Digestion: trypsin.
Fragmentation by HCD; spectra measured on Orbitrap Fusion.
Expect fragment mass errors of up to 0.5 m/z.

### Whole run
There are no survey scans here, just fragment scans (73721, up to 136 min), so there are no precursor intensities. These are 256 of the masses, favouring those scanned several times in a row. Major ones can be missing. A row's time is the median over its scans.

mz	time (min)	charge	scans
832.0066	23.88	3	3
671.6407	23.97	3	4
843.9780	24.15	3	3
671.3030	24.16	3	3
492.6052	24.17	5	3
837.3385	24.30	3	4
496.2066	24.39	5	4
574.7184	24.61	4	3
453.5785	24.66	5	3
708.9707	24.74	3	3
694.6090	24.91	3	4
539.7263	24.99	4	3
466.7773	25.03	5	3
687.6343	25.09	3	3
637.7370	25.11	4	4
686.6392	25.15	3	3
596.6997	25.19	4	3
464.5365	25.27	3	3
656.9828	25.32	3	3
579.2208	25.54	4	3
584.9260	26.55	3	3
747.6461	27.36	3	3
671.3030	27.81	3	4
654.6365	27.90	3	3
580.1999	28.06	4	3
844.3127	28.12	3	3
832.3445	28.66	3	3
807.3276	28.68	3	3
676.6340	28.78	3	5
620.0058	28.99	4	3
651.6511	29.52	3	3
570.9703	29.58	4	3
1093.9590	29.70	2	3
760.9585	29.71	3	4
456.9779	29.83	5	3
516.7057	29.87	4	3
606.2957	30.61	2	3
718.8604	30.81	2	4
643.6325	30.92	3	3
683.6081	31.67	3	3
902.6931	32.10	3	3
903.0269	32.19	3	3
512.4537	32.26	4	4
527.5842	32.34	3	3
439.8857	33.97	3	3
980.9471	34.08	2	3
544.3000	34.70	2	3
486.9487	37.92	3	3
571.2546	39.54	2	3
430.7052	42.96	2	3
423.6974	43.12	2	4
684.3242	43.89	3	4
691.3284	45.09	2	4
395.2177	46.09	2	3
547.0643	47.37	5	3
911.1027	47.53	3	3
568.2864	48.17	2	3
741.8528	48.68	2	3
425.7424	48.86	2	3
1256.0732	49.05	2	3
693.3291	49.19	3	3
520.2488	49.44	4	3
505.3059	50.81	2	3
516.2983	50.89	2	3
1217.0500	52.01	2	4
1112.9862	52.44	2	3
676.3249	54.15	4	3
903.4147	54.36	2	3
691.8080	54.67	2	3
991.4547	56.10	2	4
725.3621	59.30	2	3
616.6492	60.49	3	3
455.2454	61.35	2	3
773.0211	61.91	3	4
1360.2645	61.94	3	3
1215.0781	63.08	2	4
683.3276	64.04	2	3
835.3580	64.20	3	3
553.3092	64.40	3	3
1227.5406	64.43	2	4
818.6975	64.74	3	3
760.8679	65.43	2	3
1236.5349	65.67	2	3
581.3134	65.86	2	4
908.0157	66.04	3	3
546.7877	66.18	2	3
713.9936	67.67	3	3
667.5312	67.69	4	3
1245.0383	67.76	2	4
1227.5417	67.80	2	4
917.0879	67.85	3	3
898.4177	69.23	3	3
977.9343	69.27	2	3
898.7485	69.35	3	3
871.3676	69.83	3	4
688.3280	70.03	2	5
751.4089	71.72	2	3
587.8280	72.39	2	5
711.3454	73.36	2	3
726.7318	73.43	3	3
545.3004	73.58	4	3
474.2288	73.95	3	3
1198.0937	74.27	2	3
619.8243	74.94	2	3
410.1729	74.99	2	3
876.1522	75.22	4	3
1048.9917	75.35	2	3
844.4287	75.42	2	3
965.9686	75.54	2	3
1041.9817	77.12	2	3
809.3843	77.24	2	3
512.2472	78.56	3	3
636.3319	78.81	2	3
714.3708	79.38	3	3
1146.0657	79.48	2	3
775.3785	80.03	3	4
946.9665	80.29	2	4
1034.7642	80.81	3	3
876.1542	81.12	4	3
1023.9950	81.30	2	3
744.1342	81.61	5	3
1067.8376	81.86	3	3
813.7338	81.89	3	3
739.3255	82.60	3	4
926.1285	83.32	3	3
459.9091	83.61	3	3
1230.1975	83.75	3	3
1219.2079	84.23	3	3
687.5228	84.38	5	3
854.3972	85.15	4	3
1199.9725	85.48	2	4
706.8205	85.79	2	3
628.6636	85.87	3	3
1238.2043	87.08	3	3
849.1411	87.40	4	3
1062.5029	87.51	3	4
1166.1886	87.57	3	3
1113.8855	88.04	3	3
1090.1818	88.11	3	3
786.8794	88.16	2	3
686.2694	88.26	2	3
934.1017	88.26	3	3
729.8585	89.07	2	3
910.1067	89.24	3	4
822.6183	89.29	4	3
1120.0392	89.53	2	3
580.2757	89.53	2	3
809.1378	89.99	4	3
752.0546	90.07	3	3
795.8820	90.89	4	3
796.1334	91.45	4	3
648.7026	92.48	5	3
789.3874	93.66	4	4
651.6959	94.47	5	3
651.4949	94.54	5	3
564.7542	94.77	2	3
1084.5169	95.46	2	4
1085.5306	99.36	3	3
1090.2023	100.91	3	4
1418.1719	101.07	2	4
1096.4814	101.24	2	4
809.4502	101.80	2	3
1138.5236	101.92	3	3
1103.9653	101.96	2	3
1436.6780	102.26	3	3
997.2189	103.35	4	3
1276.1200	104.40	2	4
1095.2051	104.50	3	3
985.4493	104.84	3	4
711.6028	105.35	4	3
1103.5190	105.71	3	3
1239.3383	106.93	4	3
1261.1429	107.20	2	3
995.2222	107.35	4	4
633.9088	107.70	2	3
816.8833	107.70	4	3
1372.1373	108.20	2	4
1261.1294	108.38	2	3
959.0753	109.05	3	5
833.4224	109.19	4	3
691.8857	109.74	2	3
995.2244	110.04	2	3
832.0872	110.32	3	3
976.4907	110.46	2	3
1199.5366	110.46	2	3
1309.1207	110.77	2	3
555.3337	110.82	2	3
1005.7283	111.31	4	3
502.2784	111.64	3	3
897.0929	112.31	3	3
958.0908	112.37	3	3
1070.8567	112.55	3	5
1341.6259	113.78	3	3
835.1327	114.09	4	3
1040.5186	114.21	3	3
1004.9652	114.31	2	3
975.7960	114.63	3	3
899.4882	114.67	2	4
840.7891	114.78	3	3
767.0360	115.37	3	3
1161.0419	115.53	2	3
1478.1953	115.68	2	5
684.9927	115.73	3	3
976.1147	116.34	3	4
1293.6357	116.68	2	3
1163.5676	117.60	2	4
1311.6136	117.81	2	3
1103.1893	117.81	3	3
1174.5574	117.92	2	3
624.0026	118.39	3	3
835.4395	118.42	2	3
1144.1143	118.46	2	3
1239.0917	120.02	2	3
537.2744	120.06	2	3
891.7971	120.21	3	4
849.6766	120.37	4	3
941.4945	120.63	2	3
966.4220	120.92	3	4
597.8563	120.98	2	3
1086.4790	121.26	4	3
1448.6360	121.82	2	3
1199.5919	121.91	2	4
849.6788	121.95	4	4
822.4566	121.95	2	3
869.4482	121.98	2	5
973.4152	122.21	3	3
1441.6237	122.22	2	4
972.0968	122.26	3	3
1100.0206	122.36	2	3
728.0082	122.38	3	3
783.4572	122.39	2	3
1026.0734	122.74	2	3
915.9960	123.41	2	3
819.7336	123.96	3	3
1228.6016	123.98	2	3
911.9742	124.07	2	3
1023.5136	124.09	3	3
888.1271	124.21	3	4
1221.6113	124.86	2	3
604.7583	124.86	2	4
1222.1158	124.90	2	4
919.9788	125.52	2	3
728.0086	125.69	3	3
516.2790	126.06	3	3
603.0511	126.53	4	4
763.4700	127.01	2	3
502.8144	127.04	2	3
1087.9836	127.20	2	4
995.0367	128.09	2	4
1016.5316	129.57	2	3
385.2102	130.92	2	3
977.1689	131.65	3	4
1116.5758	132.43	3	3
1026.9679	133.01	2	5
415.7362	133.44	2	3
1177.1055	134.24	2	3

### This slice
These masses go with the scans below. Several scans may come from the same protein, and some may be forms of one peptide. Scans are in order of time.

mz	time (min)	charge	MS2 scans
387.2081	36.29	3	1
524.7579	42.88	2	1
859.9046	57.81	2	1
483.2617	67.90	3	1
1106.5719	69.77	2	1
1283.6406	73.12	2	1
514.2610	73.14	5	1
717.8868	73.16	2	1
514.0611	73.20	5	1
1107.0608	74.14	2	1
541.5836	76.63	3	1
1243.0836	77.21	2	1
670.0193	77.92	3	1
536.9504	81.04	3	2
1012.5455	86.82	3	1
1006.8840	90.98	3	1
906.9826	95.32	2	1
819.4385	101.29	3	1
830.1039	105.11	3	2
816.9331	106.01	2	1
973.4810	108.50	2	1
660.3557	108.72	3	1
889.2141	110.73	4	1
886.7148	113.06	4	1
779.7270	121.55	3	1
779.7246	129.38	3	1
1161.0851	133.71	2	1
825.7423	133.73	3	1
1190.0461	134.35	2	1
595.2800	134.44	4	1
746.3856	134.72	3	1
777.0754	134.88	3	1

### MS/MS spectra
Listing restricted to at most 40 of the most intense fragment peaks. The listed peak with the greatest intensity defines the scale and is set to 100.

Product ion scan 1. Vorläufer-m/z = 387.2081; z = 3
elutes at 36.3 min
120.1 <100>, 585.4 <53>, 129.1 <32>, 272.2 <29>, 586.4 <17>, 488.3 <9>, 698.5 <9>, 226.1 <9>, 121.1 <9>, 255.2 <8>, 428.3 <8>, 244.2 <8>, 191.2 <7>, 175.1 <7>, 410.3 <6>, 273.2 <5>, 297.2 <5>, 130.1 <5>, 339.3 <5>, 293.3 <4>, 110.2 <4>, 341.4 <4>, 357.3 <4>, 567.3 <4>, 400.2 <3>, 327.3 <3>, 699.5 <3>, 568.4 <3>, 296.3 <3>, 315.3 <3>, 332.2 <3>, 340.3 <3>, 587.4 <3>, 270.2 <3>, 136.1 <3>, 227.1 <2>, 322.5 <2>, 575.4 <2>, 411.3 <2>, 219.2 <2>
Labelled peaks: y1 175.1, y2 272.2, y4 488.3, y5 585.4, y5^2+ 293.3, y6 698.5, b2 219.2, b5 575.4, y2-NH3 255.2, y5-H2O 567.3, a2 191.2, immonium F 120.1, y5 isotope 586.4, y6 isotope 699.5
Peptide call: FADKLPSEPR
Match probability: 0.99

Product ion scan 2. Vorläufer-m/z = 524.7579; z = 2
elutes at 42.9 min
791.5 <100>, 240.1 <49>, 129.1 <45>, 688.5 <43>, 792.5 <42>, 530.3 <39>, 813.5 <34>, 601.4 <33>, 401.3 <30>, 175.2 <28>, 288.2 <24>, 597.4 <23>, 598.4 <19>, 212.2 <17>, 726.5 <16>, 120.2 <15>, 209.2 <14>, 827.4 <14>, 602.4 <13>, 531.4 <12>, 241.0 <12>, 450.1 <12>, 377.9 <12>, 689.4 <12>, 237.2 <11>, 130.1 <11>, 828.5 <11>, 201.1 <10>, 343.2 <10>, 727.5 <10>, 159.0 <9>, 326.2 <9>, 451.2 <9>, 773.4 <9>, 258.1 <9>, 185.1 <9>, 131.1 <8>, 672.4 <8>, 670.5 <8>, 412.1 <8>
Labelled peaks: y1 175.2, y2 288.2, y3 401.3, y4 530.3, y5 601.4, y6 688.5, y7 791.5, b2 258.1, y6-H2O 670.5, y7-H2O 773.4, b2-H2O 240.1, b3-H2O 343.2, y4 isotope 531.4, y5 isotope 602.4, y6 isotope 689.4, y7 isotope 792.5
Peptide call: EQCSAELLR
Match probability: 0.90

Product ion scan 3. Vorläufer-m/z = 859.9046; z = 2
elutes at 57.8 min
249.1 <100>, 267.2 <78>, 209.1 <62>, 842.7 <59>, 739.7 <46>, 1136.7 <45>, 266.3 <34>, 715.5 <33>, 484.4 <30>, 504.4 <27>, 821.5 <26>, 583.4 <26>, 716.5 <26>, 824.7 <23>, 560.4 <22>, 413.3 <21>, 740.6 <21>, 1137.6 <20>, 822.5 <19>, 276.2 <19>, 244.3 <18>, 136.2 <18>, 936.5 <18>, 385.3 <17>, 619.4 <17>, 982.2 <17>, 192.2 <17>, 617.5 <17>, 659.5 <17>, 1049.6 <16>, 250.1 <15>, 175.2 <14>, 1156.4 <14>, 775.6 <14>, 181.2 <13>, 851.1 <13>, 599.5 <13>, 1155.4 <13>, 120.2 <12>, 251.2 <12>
Labelled peaks: y1 175.2, y2 276.2, y4 504.4, y5 619.4, y7 821.5, y8 936.5, y9 1049.6, y10 1136.7, y15^2+ 824.7, b2 209.1, b3 266.3, b4 413.3, b5 484.4, b6 583.4, b2-NH3 192.2, a2 181.2, a4 385.3, precursor-H2O^2+ 851.1, immonium F 120.2, y10 isotope 1137.6
Peptide call: AHGFAVSLDSDDVETR
Match probability: 0.99

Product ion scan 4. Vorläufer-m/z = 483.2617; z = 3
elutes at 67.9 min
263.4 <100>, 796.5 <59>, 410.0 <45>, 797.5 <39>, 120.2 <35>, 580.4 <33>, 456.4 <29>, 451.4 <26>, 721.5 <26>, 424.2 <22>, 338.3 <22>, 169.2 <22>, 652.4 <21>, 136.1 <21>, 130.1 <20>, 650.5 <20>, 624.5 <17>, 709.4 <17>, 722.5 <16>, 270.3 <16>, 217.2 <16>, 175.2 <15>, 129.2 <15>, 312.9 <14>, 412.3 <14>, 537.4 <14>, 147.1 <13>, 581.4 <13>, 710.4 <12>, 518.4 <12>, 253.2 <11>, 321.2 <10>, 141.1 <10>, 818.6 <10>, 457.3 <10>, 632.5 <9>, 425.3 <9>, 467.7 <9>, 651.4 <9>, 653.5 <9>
Labelled peaks: y1 175.2, y2 338.3, y3 451.4, y4 580.4, y5 709.4, y6 796.5, b2 270.3, b3 456.4, b5 652.4, y2-NH3 321.2, b2-NH3 253.2, b6-H2O 721.5, immonium Y 136.1, b3 isotope 457.3, y4 isotope 581.4, b5 isotope 653.5, y6 isotope 797.5
Peptide call: LRWPVSEEIYR
Match probability: 0.99

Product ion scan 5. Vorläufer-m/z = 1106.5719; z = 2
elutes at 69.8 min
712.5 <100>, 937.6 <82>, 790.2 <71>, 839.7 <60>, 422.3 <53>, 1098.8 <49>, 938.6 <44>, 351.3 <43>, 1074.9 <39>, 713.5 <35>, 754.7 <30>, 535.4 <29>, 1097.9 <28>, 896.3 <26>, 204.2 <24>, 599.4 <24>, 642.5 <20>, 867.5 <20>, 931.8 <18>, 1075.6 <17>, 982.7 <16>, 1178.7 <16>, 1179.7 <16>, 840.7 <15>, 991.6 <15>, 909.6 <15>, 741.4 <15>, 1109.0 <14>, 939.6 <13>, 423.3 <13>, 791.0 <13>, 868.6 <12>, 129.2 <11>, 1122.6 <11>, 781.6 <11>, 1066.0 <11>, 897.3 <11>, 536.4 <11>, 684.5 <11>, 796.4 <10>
Labelled peaks: y2 204.2, y3 351.3, y4 422.3, y5 535.4, y11 1178.7, b5 599.4, b6 712.5, b9 937.6, b15^2+ 790.2, b16^2+ 839.7, b18^2+ 931.8, a6 684.5, a9 909.6, a1 or y1-H2O 129.2, precursor-H2O^2+ 1097.9, y4 isotope 423.3, y5 isotope 536.4, b6 isotope 713.5, b9 isotope 938.6
Peptide call: RQANELPGAPSQEEAVIAFGK
Match probability: 0.99

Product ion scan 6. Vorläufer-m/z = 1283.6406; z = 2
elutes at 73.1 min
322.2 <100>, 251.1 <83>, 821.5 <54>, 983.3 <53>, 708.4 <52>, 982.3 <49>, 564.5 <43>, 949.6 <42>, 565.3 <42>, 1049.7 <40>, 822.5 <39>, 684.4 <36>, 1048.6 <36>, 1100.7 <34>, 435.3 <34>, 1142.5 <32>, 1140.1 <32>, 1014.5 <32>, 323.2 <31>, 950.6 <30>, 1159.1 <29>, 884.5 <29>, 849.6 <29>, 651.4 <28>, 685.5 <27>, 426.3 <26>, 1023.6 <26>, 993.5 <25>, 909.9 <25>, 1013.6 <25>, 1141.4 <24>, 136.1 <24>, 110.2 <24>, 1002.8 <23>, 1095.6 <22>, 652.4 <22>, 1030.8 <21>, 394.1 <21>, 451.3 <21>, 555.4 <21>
Labelled peaks: y4 426.3, y5 555.4, y6 684.4, y8 884.5, y9 1013.6, y10 1141.4, b2 251.1, b3 322.2, b4 435.3, b5 564.5, b6 651.4, b7 708.4, b8 821.5, b9 949.6, b10 1048.6, immonium H 110.2, immonium Y 136.1, b9 isotope 950.6
Peptide call: LHALESGIQVDYVQETVEEHAAK
Match probability: 0.99

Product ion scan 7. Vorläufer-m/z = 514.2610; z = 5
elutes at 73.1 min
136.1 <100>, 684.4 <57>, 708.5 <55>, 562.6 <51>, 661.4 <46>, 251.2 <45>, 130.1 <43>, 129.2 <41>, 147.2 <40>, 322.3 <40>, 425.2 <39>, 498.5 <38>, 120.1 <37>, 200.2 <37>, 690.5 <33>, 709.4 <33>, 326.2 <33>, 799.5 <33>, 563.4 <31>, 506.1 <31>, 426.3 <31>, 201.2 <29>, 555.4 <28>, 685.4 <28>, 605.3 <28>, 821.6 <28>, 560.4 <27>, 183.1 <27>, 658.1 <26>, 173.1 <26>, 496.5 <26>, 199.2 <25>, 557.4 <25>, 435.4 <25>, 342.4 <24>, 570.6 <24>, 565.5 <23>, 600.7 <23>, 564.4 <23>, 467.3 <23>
Labelled peaks: y1 147.2, y4 426.3, y5 555.4, y6 684.4, b2 251.2, b3 322.3, b4 435.4, b6^2+ 326.2, b7 708.5, b8 821.6, y1-H2O 129.2, y2-H2O 200.2, b7-H2O 690.5, immonium Y 136.1, y6 isotope 685.4, b7 isotope 709.4
Peptide call: LHALESGIQVDYVQETVEEHAAK as its M+1 isotope
Match probability: 0.95

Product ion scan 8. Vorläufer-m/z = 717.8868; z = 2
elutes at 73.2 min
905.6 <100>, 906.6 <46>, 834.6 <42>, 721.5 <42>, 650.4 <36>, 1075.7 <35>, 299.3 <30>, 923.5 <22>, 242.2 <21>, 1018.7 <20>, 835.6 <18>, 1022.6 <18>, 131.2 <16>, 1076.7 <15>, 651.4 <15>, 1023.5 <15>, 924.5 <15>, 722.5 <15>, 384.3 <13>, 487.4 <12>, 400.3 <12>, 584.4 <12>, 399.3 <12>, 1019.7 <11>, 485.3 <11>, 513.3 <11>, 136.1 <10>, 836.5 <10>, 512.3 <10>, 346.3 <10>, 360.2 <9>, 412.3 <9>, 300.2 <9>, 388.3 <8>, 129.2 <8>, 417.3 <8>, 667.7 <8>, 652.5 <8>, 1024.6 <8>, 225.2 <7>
Labelled peaks: y4 388.3, y5 487.4, y6 650.4, y7 721.5, y8 834.6, y9 905.6, y10 1018.7, y11 1075.7, b4 360.2, b5 417.3, y3-H2O 299.3, b3-NH3 242.2, b5-H2O 399.3, b5-NH3 400.3, b6-H2O 512.3, b6-NH3 513.3, b7-NH3 584.4, immonium Y 136.1, y6 isotope 651.4, y7 isotope 722.5, y8 isotope 835.6, y9 isotope 906.6, y10 isotope 1019.7, y11 isotope 1076.7
Peptide call: SGNTGIALAYVAAAR
Match probability: 0.99

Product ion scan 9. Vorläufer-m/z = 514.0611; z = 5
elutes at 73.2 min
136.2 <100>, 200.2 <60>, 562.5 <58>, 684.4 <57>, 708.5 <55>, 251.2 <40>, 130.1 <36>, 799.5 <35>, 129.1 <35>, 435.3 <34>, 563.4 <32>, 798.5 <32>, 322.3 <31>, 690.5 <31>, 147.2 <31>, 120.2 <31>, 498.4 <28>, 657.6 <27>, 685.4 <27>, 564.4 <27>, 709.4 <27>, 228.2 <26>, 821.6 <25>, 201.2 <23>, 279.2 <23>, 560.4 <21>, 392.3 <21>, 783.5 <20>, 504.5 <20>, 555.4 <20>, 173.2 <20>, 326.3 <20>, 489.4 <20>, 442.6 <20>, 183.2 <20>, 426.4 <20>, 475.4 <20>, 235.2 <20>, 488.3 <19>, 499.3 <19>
Same neutral mass as scan 6, in a different charge state and at about the same time. Shared peaks include that scan's b2, b3, b4, b7, b8, y4, y5 and y6.
Labelled peaks: y1 147.2, y4 426.4, y5 555.4, y6 684.4, y7 783.5, y7^2+ 392.3, b2 251.2, b3 322.3, b4 435.3, b6^2+ 326.3, b7 708.5, b8 821.6, b9^2+ 475.4, y1-H2O 129.1, y2-H2O 200.2, b7-H2O 690.5, immonium Y 136.2, y6 isotope 685.4, b7 isotope 709.4
Peptide call: LHALESGIQVDYVQETVEEHAAK
Match probability: 0.99

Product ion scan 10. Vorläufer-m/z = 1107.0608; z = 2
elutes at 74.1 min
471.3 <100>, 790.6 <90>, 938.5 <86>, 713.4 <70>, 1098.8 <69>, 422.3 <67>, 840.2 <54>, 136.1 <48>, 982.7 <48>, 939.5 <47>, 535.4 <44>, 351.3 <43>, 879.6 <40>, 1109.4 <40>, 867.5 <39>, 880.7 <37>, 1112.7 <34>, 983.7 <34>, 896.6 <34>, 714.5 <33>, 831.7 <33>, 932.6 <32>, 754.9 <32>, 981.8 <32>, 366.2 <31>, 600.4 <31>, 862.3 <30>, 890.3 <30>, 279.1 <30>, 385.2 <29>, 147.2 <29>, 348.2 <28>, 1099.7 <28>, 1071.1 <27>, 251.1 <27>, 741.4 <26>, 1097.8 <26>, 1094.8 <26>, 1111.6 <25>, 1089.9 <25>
Compared with scan 5, the neutral mass is about 0.98 Da heavier. The peaks in common include that scan's b15^2+, b16^2+, y3, y4 and y5.
Labelled peaks: y1 147.2, y3 351.3, y4 422.3, y5 535.4, b4 471.3, b5 600.4, b6 713.4, b8 867.5, b9 938.5, b14^2+ 754.9, b15^2+ 790.6, b16^2+ 840.2, b17^2+ 896.6, precursor-H2O^2+ 1097.8, b6 isotope 714.5, b9 isotope 939.5
Peptide call: RQAN[Deamidated]ELPGAPSQEEAVIAFGK
Match probability: 0.80
Lower-ranked matches: RQ[Deamidated]ANELPGAPSQEEAVIAFGK 0.15
Same sequence; the site is what is uncertain.

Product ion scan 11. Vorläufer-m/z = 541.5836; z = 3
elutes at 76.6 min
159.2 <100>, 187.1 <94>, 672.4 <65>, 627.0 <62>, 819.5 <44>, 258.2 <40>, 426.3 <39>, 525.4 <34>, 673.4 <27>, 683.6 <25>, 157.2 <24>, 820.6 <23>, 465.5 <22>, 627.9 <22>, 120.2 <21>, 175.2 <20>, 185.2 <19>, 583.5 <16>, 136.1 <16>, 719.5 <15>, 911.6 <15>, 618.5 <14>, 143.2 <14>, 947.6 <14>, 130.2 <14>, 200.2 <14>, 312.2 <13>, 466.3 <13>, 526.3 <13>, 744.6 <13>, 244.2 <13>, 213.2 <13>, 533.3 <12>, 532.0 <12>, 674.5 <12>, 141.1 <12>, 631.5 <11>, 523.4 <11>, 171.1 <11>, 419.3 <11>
Labelled peaks: y1 175.2, y2 312.2, y3 426.3, y4 525.4, y5 672.4, y6 819.5, y7 947.6, y8^2+ 532.0, y9^2+ 583.5, y10^2+ 627.0, y11^2+ 683.6, b2 187.1, b3 258.2, y1-H2O 157.2, a2 159.2, a6 533.3, immonium F 120.2, y4 isotope 526.3, y5 isotope 673.4, y6 isotope 820.6
Peptide call: DAALSCDQFFVNHR
Match probability: 0.90

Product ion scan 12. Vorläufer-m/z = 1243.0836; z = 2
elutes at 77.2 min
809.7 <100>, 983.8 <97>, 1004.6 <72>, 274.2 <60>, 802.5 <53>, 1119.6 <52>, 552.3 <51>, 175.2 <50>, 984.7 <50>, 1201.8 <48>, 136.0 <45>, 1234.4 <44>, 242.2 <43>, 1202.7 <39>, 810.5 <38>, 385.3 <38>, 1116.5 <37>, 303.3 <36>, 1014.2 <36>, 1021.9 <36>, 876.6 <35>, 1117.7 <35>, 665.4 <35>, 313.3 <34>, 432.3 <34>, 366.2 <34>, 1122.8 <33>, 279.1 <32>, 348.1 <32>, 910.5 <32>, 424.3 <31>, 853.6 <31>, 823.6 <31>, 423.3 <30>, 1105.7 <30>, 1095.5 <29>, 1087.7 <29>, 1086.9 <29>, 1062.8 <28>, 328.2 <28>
Labelled peaks: y1 175.2, y2 303.3, y3 432.3, y6 802.5, y8 1004.6, y9 1119.6, y17^2+ 1086.9, y18^2+ 1122.8, b2 242.2, b3 313.3, b4-H2O 423.3, b4-NH3 424.3, b6-NH3 665.4, b8-NH3 910.5, precursor-H2O^2+ 1234.4, immonium Y 136.0
Peptide call: QLAQQLNMEFYDSDQEIEKR
Match probability: 0.90

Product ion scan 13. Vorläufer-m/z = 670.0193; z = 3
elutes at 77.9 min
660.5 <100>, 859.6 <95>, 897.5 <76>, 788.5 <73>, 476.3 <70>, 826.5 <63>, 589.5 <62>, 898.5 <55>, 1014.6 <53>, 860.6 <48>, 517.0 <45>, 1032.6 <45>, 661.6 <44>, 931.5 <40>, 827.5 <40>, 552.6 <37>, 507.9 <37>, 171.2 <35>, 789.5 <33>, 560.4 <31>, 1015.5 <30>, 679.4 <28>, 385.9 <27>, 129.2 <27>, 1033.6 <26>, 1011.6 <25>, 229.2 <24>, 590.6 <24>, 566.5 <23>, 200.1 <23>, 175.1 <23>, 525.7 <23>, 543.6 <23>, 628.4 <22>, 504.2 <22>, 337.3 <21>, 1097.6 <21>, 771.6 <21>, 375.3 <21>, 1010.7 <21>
Labelled peaks: y1 175.1, y3 375.3, y4 476.3, y5 589.5, y6 660.5, y7 788.5, y8 859.6, b10^2+ 525.7, y7-NH3 771.6, b10-H2O 1032.6, b10-H2O^2+ 517.0, b11-H2O^2+ 566.5, y5 isotope 590.6, y6 isotope 661.6, y7 isotope 789.5, y8 isotope 860.6, b10-H2O isotope 1033.6
Peptide call: EPGVQHTAETVAQALTISR
Match probability: 0.90

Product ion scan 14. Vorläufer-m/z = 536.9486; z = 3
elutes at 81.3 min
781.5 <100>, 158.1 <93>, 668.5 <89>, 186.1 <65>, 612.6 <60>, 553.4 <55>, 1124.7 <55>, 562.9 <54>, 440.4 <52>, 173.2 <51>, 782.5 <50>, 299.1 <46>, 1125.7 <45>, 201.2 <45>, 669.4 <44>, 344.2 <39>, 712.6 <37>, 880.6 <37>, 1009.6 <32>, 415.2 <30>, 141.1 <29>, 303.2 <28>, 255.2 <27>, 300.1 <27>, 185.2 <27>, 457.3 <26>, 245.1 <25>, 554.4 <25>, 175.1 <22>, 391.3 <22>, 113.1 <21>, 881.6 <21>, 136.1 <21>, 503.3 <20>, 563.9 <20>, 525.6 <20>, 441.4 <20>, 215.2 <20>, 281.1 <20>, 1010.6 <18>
Labelled peaks: y1 175.1, y2 303.2, y3 440.4, y4 553.4, y5 668.5, y6 781.5, y6^2+ 391.3, y7 880.6, y8 1009.6, y9 1124.7, y9^2+ 562.9, y10^2+ 612.6, y12^2+ 712.6, b2 186.1, b8^2+ 415.2, b3-H2O 255.2, a2 158.1, a3 245.1, a5 457.3, y3 isotope 441.4, y4 isotope 554.4, y5 isotope 669.4, y6 isotope 782.5, y7 isotope 881.6, y8 isotope 1010.6, y9 isotope 1125.7
Peptide call: NASLVDEVLDIHQR
Match probability: 0.99

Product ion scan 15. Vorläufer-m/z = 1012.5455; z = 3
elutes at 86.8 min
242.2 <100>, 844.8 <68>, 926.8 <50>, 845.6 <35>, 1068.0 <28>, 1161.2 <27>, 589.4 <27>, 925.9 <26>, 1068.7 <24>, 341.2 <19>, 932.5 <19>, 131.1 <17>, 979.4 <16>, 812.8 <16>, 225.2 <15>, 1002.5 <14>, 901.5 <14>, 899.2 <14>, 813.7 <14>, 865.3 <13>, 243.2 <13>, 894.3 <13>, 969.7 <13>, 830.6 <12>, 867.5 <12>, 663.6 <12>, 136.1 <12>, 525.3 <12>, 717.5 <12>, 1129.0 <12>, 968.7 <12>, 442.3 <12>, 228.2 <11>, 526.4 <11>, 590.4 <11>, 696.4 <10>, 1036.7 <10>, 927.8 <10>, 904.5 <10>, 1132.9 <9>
Labelled peaks: none made
Peptide call: not identified

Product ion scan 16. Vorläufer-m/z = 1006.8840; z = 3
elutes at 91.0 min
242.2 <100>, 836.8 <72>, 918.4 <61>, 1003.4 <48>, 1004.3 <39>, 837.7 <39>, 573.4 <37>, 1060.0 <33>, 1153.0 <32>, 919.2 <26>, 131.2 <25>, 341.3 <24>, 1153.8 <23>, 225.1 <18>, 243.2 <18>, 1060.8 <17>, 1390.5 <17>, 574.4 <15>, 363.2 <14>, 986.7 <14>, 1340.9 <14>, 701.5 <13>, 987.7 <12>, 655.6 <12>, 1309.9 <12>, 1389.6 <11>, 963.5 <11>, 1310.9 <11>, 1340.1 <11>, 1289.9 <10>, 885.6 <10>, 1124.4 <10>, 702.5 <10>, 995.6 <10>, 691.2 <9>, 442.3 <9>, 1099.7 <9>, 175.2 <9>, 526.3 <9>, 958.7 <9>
Labelled peaks: y1 175.2, y5 573.4, y6 701.5, y8 885.6, y9 986.7, y10 1099.7, y12 1309.9, y12^2+ 655.6, y13^2+ 691.2, y16^2+ 836.8, y17^2+ 918.4, y19^2+ 1003.4, y20^2+ 1060.0, y21^2+ 1124.4, y22^2+ 1153.0, y26^2+ 1340.1, y27^2+ 1389.6, b2 242.2, b3 341.3, b4 442.3, b2-NH3 225.1, y5 isotope 574.4, y12 isotope 1310.9
Peptide call: IQVTGSEGELGIYPGHAPLLTAIKPGMIR
Match probability: 0.99

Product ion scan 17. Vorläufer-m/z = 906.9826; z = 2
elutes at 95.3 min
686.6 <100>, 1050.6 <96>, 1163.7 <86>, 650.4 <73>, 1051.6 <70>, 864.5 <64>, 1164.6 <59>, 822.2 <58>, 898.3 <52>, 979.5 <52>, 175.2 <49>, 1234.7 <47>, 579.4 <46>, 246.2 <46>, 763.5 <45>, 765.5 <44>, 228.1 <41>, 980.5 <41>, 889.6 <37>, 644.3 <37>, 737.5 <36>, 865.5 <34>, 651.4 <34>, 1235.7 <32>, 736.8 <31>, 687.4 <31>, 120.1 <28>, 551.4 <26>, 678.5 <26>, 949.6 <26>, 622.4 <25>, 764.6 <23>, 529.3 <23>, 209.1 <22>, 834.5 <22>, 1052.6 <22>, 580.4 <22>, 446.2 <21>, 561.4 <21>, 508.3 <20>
Labelled peaks: y1 175.2, y4 508.3, y6 678.5, y7 765.5, y8 864.5, y9 979.5, y10 1050.6, y11 1163.7, y12 1234.7, y13^2+ 686.6, y16^2+ 822.2, b3 228.1, b6 579.4, b7 650.4, b8 763.5, b9 834.5, b10 949.6, b6-H2O 561.4, a6 551.4, a7 622.4, precursor-H2O^2+ 898.3, immonium F 120.1, b6 isotope 580.4, b7 isotope 651.4, b8 isotope 764.6, y8 isotope 865.5, y9 isotope 980.5, y10 isotope 1051.6, y11 isotope 1164.6, y12 isotope 1235.7
Peptide call: GIGLTHALADVSGLAFDR
Match probability: 0.99

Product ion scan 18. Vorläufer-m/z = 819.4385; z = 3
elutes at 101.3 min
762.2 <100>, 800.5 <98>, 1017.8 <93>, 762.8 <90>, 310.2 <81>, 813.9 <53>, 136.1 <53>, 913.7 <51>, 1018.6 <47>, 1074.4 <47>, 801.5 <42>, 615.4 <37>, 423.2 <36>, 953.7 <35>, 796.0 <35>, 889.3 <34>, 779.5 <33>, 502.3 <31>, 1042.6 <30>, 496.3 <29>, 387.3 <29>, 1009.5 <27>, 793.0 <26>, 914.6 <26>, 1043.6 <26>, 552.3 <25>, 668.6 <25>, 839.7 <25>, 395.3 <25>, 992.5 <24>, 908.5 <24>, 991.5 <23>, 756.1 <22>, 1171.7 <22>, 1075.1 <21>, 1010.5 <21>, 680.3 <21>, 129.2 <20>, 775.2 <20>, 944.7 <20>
Labelled peaks: y3 387.3, y4 502.3, y5 615.4, y7 800.5, y8 913.7, y9 1042.6, y10 1171.7, y13^2+ 775.2, y14^2+ 839.7, y15^2+ 889.3, y17^2+ 1017.8, y18^2+ 1074.4, y19^3+ 762.2, y20^3+ 796.0, b3 310.2, b4 423.2, b5 552.3, b6 680.3, b7 779.5, b8 908.5, b9 1009.5, b9-H2O 991.5, b9-NH3 992.5, b9-H2O^2+ 496.3, a4 395.3, precursor-H2O^3+ 813.9, immonium Y 136.1, y7 isotope 801.5, y8 isotope 914.6, b9 isotope 1010.5
Peptide call: ATHIEQVETLYEELGKIDIVR
Match probability: 0.99

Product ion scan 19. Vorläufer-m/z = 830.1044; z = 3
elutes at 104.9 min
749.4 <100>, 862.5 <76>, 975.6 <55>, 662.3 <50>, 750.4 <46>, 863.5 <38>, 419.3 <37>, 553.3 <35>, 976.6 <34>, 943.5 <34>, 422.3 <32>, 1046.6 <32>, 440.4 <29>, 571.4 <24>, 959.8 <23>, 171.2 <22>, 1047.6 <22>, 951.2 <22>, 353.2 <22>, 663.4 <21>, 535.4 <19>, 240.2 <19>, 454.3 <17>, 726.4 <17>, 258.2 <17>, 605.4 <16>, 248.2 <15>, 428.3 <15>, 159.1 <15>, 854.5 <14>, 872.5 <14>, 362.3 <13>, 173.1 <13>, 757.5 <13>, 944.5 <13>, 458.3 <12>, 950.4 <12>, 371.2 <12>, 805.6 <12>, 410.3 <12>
Labelled peaks: y3^2+ 173.1, y4 458.3, y5 605.4, y4-H2O 440.4
Peptide call: AAAQLVNPGESVVINCGSTAFLLGR as its M+1 isotope
Match probability: 0.30
Lower-ranked matches: AEGIPKIYVAANSGARIGMAEEIK 0.15
More than one sequence is compatible with the scan.

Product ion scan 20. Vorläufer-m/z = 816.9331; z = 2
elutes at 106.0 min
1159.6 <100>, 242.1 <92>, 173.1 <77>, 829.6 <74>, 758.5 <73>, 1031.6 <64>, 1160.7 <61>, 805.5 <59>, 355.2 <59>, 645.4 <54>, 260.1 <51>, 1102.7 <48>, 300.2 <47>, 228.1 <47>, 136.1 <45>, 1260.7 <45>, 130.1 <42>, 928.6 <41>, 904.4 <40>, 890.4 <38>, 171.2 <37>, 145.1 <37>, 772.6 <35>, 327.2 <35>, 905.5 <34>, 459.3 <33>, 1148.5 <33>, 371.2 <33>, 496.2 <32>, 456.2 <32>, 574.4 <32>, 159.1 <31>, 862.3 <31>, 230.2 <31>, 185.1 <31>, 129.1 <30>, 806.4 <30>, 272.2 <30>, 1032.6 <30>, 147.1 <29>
Labelled peaks: y1 147.1, y4 459.3, y5 574.4, y6 645.4, y7 758.5, y8 829.6, y9 928.6, y10 1031.6, y11 1102.7, y12 1159.6, y13 1260.7, b2 173.1, b3 260.1, y1-H2O 129.1, b3-H2O 242.1, b4-H2O 355.2, b5-H2O 456.2, a2 145.1, y10 isotope 1032.6, y12 isotope 1160.7
Peptide call: TASITGACVALADALQK
Match probability: 0.90

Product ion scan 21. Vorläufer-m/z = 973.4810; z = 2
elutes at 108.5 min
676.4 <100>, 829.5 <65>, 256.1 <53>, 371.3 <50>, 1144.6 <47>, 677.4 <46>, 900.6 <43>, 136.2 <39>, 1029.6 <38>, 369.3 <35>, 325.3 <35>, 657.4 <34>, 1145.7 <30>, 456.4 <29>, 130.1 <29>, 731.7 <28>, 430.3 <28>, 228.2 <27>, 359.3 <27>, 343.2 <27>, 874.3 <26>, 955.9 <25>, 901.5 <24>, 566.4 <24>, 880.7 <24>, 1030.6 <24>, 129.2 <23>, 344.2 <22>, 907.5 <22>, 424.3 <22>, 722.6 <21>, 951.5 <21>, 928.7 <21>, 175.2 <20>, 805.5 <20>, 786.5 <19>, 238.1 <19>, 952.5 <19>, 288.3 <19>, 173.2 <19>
Labelled peaks: y1 175.2, y2 288.3, y3 359.3, y4 430.3, y6 657.4, y8 829.5, y9 900.6, y10 1029.6, y11 1144.6, b2 173.2, b3-H2O 256.1, b4-H2O 369.3, y9 isotope 901.5, y10 isotope 1030.6, y11 isotope 1145.7
Peptide call: ATTLQACLDEAGDNLAALR
Match probability: 0.90

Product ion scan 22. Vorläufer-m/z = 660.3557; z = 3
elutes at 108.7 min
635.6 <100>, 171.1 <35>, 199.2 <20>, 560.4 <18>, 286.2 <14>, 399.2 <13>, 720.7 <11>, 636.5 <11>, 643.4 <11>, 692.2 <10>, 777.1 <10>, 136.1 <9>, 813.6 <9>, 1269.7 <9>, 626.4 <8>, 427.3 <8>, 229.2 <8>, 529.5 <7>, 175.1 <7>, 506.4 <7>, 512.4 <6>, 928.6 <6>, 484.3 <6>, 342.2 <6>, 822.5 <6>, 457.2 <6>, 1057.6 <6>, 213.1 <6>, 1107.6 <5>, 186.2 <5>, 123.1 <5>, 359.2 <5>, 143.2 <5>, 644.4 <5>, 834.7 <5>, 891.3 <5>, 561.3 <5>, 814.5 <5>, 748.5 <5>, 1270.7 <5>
Labelled peaks: y1 175.1, y3 359.2, y4 506.4, y5 643.4, y7 813.6, y8 928.6, y9 1057.6, y9^2+ 529.5, y11 1269.7, y11^2+ 635.6, y12^2+ 692.2, y13^2+ 720.7, y14^2+ 777.1, y15^2+ 834.7, y16^2+ 891.3, b2 199.2, b4 427.3, y2-NH3 229.2, y3-NH3 342.2, a2 171.1, a4 399.2, y5-NH3 or y11-H2O^2+ 626.4, y5 isotope 644.4, y7 isotope 814.5, y11 isotope 1270.7
Peptide call: VVLDLGLPDEDGLHFLAR
Match probability: 0.99

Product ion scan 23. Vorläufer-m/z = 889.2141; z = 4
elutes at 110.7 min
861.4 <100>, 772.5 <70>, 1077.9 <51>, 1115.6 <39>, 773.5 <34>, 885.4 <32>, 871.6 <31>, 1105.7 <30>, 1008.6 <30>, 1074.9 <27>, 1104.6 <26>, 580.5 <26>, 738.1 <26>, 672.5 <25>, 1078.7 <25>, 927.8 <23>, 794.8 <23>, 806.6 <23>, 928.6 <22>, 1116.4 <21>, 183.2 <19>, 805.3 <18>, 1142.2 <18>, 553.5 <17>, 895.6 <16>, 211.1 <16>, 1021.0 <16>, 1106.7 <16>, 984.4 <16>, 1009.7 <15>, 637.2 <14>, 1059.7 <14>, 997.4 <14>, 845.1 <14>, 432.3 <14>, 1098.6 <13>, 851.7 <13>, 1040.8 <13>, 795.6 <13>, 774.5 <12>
Labelled peaks: y4 432.3, y7 772.5, y8 871.6, y9 1008.6, y15^2+ 805.3, y17^2+ 927.8, y18^2+ 984.4, y19^2+ 1040.8, y23^3+ 845.1, y28^3+ 1021.0, y30^3+ 1077.9, b2 211.1, b11^2+ 580.5, b12^2+ 637.2, b14^2+ 738.1, b15^2+ 794.8, b20^2+ 1074.9, y10-NH3 1104.6, a2 183.2, y7 isotope 773.5, y9 isotope 1009.7
Peptide call: LPLGNATQVQHLSDLLNMSDVVSLHVPENPSTK
Match probability: 0.99

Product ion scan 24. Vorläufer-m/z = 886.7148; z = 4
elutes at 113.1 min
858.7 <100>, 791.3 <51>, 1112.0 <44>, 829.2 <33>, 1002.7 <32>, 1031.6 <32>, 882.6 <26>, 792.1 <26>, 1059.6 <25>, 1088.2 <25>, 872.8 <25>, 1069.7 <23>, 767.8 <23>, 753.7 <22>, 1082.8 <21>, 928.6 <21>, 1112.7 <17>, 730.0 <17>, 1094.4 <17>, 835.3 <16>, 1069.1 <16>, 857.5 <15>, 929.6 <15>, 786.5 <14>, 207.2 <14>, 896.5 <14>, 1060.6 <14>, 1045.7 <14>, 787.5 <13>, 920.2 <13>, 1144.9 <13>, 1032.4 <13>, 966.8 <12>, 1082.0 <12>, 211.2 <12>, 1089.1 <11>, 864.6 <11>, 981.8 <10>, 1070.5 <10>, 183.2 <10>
Labelled peaks: y9 858.7, y28^3+ 1002.7, y29^3+ 1031.6, y32^3+ 1112.0, b2 211.2, b20^2+ 1082.0, b21^3+ 767.8, b23^3+ 829.2, b24^3+ 872.8, b25^3+ 896.5, b26^3+ 920.2, a2 183.2, b22^3+ or y16^2+ 791.3, b28^3+ or b18^2+ 981.8
Peptide call: LPAGLSSQILLQRPDIMEAEHALMAANAN[Deamidated]IGAAR
Match probability: 0.30
Lower-ranked matches: LPAGLSSQILLQRPDIMEAEHALMAAN[Deamidated]ANIGAAR 0.25; LPAGLSSQ[Deamidated]ILLQRPDIMEAEHALMAANANIGAAR 0.15; LPAGLSSQILLQRPDIMEAEHALMAANANIGAAR as its M+1 isotope 0.10

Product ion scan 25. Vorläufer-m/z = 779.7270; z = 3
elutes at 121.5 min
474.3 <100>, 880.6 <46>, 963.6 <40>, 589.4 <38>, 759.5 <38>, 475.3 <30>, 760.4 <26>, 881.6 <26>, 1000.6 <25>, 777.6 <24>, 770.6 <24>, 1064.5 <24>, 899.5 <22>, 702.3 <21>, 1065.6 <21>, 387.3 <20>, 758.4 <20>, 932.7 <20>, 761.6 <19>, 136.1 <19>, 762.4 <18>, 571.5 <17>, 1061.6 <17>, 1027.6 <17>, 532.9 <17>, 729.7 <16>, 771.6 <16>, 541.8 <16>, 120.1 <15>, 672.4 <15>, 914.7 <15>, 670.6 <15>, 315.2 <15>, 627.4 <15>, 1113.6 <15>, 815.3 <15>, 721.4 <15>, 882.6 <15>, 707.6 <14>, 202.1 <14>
Labelled peaks: y4 474.3, y6 702.3, y7 759.5, y9 963.6, y10 1064.5, y10^2+ 532.9, b2 202.1, b3 315.2, b10 1061.6, b9-H2O 914.7, b14-H2O^2+ 707.6, y5 or y11^2+ 589.4, b18^2+ or b9 932.7, immonium F 120.1, y4 isotope 475.3, y10 isotope 1065.6
Peptide call: NSLGNLFSVEVLTGM[Oxidation]GIDPAMR
Match probability: 0.90

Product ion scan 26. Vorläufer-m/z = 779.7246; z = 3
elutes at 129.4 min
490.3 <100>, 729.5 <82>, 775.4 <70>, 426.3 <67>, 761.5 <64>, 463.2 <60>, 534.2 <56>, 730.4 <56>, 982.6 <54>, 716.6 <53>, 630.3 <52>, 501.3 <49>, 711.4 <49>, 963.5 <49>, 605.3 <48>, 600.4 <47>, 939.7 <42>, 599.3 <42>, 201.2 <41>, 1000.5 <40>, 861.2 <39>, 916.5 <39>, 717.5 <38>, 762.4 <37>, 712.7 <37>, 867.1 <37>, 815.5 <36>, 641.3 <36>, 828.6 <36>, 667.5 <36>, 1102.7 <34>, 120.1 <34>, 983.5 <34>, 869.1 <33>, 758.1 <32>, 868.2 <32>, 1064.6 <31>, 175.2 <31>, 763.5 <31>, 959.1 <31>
Labelled peaks: y1 175.2, y4 490.3, y5 605.3, y7 775.4, y9 963.5, y10 1064.6, b6 599.3, b14^2+ 716.6, b17^2+ 867.1, immonium F 120.1
Peptide call: NSLGNLFSVEVLTGMGIDPAM[Oxidation]R
Match probability: 0.90

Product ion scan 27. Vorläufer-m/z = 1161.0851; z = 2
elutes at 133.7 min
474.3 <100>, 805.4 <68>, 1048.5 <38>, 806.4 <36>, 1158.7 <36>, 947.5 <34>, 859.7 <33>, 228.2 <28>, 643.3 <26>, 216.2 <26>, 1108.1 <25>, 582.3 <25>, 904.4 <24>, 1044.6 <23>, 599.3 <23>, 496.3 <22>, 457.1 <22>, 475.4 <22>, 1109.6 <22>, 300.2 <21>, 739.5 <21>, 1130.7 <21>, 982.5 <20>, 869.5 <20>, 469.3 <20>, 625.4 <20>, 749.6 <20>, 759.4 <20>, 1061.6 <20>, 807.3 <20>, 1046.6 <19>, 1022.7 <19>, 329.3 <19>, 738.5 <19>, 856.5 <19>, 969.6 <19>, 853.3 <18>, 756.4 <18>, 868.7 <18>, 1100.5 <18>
Against scan 26, the neutral mass is about 16.00 Da lighter. The peaks in common include that scan's b6. Shifted by that mass: scan 26's y4 to 474.3, y7 to 759.4, y9 to 947.5, y10 to 1048.5.
Labelled peaks: y4 474.3, y7 759.4, y9 947.5, y10 1048.5, b6 599.3, b10 1061.6, y4-NH3 457.1, b5-NH3 469.3, b6-NH3 582.3, b10-NH3 1044.6, a8 805.4, a9 904.4, y4 isotope 475.4
Peptide call: NSLGNLFSVEVLTGMGIDPAMR
Match probability: 0.90

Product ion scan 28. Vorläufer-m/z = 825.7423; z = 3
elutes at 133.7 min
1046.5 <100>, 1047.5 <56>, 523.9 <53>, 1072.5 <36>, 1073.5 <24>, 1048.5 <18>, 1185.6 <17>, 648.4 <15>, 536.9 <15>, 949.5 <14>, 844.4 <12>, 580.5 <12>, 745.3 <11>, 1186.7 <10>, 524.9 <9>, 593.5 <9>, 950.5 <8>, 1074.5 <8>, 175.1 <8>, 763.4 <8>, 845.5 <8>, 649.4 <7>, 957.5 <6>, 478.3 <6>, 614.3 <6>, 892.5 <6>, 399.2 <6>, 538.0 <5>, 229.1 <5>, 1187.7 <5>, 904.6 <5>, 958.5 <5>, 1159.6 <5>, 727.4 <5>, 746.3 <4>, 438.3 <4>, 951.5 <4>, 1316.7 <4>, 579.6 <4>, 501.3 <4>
Labelled peaks: y1 175.1, y4 478.3, y6 648.4, y7 763.4, y8 892.5, y9 949.5, y10 1046.5, y10^2+ 523.9, y11 1159.6, y11^2+ 580.5, b4 501.3, b5 614.3, b6 745.3, b7 844.4, b8 957.5, b9 1072.5, b9^2+ 536.9, b10 1185.6, b10^2+ 593.5, b11 1316.7, b6-H2O 727.4, y6 isotope 649.4, b7 isotope 845.5, y9 isotope 950.5, b8 isotope 958.5, y10 isotope 1047.5, b9 isotope 1073.5, b10 isotope 1186.7
Peptide call: ESFHLMVLDLMLPGEDGLSICR
Match probability: 0.90

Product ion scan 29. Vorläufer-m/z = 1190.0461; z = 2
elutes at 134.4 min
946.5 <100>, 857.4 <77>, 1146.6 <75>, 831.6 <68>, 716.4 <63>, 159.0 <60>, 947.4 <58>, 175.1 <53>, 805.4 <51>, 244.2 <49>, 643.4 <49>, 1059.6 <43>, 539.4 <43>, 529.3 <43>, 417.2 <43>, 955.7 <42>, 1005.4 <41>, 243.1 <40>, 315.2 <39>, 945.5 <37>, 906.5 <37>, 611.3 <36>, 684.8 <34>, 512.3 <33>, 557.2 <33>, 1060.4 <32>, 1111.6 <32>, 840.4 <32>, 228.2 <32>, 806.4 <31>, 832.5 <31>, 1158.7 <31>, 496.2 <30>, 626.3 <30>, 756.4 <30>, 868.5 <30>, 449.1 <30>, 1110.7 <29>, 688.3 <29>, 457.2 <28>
Labelled peaks: y1 175.1, y3 417.2, y6 716.4, y7 831.6, y8 946.5, y9 1059.6, y10 1146.6, b2 243.1, b5 557.2, b6 688.3, b8 906.5, b9 1005.4, immonium W 159.0, y7 isotope 832.5, y8 isotope 947.4, y9 isotope 1060.4
Peptide call: ELAGWMCDVLDSIN[+0.9840]DEAVIER
Match probability: 0.85

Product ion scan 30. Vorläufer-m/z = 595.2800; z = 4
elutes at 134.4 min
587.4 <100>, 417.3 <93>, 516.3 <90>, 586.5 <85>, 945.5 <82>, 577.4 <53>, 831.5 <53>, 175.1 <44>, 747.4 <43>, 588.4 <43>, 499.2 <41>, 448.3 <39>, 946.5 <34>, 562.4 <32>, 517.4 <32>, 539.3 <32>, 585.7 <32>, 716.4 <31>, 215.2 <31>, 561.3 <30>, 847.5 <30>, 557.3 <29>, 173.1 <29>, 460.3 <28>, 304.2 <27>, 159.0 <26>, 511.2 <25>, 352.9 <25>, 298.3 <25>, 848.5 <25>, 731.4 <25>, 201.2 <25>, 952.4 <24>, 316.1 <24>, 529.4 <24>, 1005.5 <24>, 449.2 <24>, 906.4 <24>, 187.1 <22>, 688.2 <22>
Against scan 29, the neutral mass is about 0.99 Da lighter. Recurring here: that scan's b5, b6, b8, b9, y1, y3, y6 and y7.
Labelled peaks: y1 175.1, y2 304.2, y3 417.3, y4 516.3, y5 587.4, y6 716.4, y7 831.5, y8 945.5, b5 557.3, b6 688.2, b8 906.4, b9 1005.5, b5-H2O 539.3, a2 215.2, immonium W 159.0, y4 isotope 517.4, y5 isotope 588.4, y8 isotope 946.5
Peptide call: ELAGWMCDVLDSINDEAVIER
Match probability: 0.90

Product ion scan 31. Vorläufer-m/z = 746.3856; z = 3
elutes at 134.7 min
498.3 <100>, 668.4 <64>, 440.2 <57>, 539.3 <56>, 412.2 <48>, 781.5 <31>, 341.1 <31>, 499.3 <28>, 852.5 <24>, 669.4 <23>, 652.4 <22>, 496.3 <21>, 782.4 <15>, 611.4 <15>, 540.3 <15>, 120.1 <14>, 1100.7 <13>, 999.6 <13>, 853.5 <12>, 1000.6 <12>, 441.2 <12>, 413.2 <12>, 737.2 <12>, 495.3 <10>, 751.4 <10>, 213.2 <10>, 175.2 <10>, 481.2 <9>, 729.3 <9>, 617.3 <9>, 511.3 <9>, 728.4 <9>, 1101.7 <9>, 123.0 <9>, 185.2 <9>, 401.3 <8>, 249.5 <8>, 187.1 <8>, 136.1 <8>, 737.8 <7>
Labelled peaks: y1 175.2, y3 401.3, y4 498.3, y4^2+ 249.5, y5 611.4, y6 668.4, y7 781.5, y8 852.5, y9 999.6, y10 1100.7, b3 341.1, b4 440.2, b5 539.3, b6 652.4, b7 751.4, b14^2+ 729.3, y4-NH3 481.2, a4 412.2, a5 511.3, immonium F 120.1, b4 isotope 441.2, y4 isotope 499.3, b5 isotope 540.3, y6 isotope 669.4, y7 isotope 782.4, y8 isotope 853.5, y10 isotope 1101.7
Peptide call: [Gln->pyro-Glu]-QNDVVLVEEGATFAIGLPPER
Match probability: 0.99

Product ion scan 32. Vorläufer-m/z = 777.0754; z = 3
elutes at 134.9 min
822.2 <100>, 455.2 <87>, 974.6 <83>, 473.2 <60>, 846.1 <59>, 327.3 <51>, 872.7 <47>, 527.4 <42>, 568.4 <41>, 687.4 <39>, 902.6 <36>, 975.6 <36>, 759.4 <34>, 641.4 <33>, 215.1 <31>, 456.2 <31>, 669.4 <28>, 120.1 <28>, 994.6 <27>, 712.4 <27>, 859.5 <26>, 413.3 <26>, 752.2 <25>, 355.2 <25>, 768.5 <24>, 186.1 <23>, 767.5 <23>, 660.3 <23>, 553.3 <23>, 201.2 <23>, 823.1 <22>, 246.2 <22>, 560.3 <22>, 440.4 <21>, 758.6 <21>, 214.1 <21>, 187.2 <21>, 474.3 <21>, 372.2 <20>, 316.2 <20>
Labelled peaks: y2 246.2, y5 527.4, y6 641.4, y7 712.4, y8 859.5, y9 974.6, y16^2+ 822.2, y17^2+ 872.7, b3 372.2, b4 473.2, b6 687.4, y4-NH3 413.3, b3-NH3 355.2, b4-H2O 455.2, b5-H2O 568.4, b7-NH3 767.5, b6-H2O or b13-H2O^2+ 669.4, immonium F 120.1, b4-H2O isotope 456.2, b4 isotope 474.3, y9 isotope 975.6
Peptide call: [Gln->pyro-Glu]-QFLTLTPAGEQSVDFANPLAVK
Match probability: 0.90

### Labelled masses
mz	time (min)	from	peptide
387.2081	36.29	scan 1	FADKLPSEPR
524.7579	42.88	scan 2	EQCSAELLR
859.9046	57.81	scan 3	AHGFAVSLDSDDVETR
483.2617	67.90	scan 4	LRWPVSEEIYR
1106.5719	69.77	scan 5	RQANELPGAPSQEEAVIAFGK
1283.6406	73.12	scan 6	LHALESGIQVDYVQETVEEHAAK
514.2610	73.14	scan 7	LHALESGIQVDYVQETVEEHAAK as its M+1 isotope
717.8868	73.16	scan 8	SGNTGIALAYVAAAR
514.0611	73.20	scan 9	LHALESGIQVDYVQETVEEHAAK
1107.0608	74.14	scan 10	RQAN[Deamidated]ELPGAPSQEEAVIAFGK (site uncertain)
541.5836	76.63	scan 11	DAALSCDQFFVNHR
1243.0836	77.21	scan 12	QLAQQLNMEFYDSDQEIEKR
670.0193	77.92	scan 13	EPGVQHTAETVAQALTISR
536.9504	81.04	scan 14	NASLVDEVLDIHQR
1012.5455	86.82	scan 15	no label
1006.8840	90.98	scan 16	IQVTGSEGELGIYPGHAPLLTAIKPGMIR
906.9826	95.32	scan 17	GIGLTHALADVSGLAFDR
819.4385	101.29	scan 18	ATHIEQVETLYEELGKIDIVR
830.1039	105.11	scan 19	AAAQLVNPGESVVINCGSTAFLLGR as its M+1 isotope (only a guess)
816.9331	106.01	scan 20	TASITGACVALADALQK
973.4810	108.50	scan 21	ATTLQACLDEAGDNLAALR
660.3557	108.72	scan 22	VVLDLGLPDEDGLHFLAR
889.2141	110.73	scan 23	LPLGNATQVQHLSDLLNMSDVVSLHVPENPSTK
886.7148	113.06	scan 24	LPAGLSSQILLQRPDIMEAEHALMAANAN[Deamidated]IGAAR (only a guess)
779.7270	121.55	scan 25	NSLGNLFSVEVLTGM[Oxidation]GIDPAMR
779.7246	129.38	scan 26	NSLGNLFSVEVLTGMGIDPAM[Oxidation]R
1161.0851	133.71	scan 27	NSLGNLFSVEVLTGMGIDPAMR
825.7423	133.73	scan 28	ESFHLMVLDLMLPGEDGLSICR
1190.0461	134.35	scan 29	ELAGWMCDVLDSIN[+0.9840]DEAVIER
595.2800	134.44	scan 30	ELAGWMCDVLDSINDEAVIER
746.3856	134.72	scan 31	[Gln->pyro-Glu]-QNDVVLVEEGATFAIGLPPER
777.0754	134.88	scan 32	[Gln->pyro-Glu]-QFLTLTPAGEQSVDFANPLAVK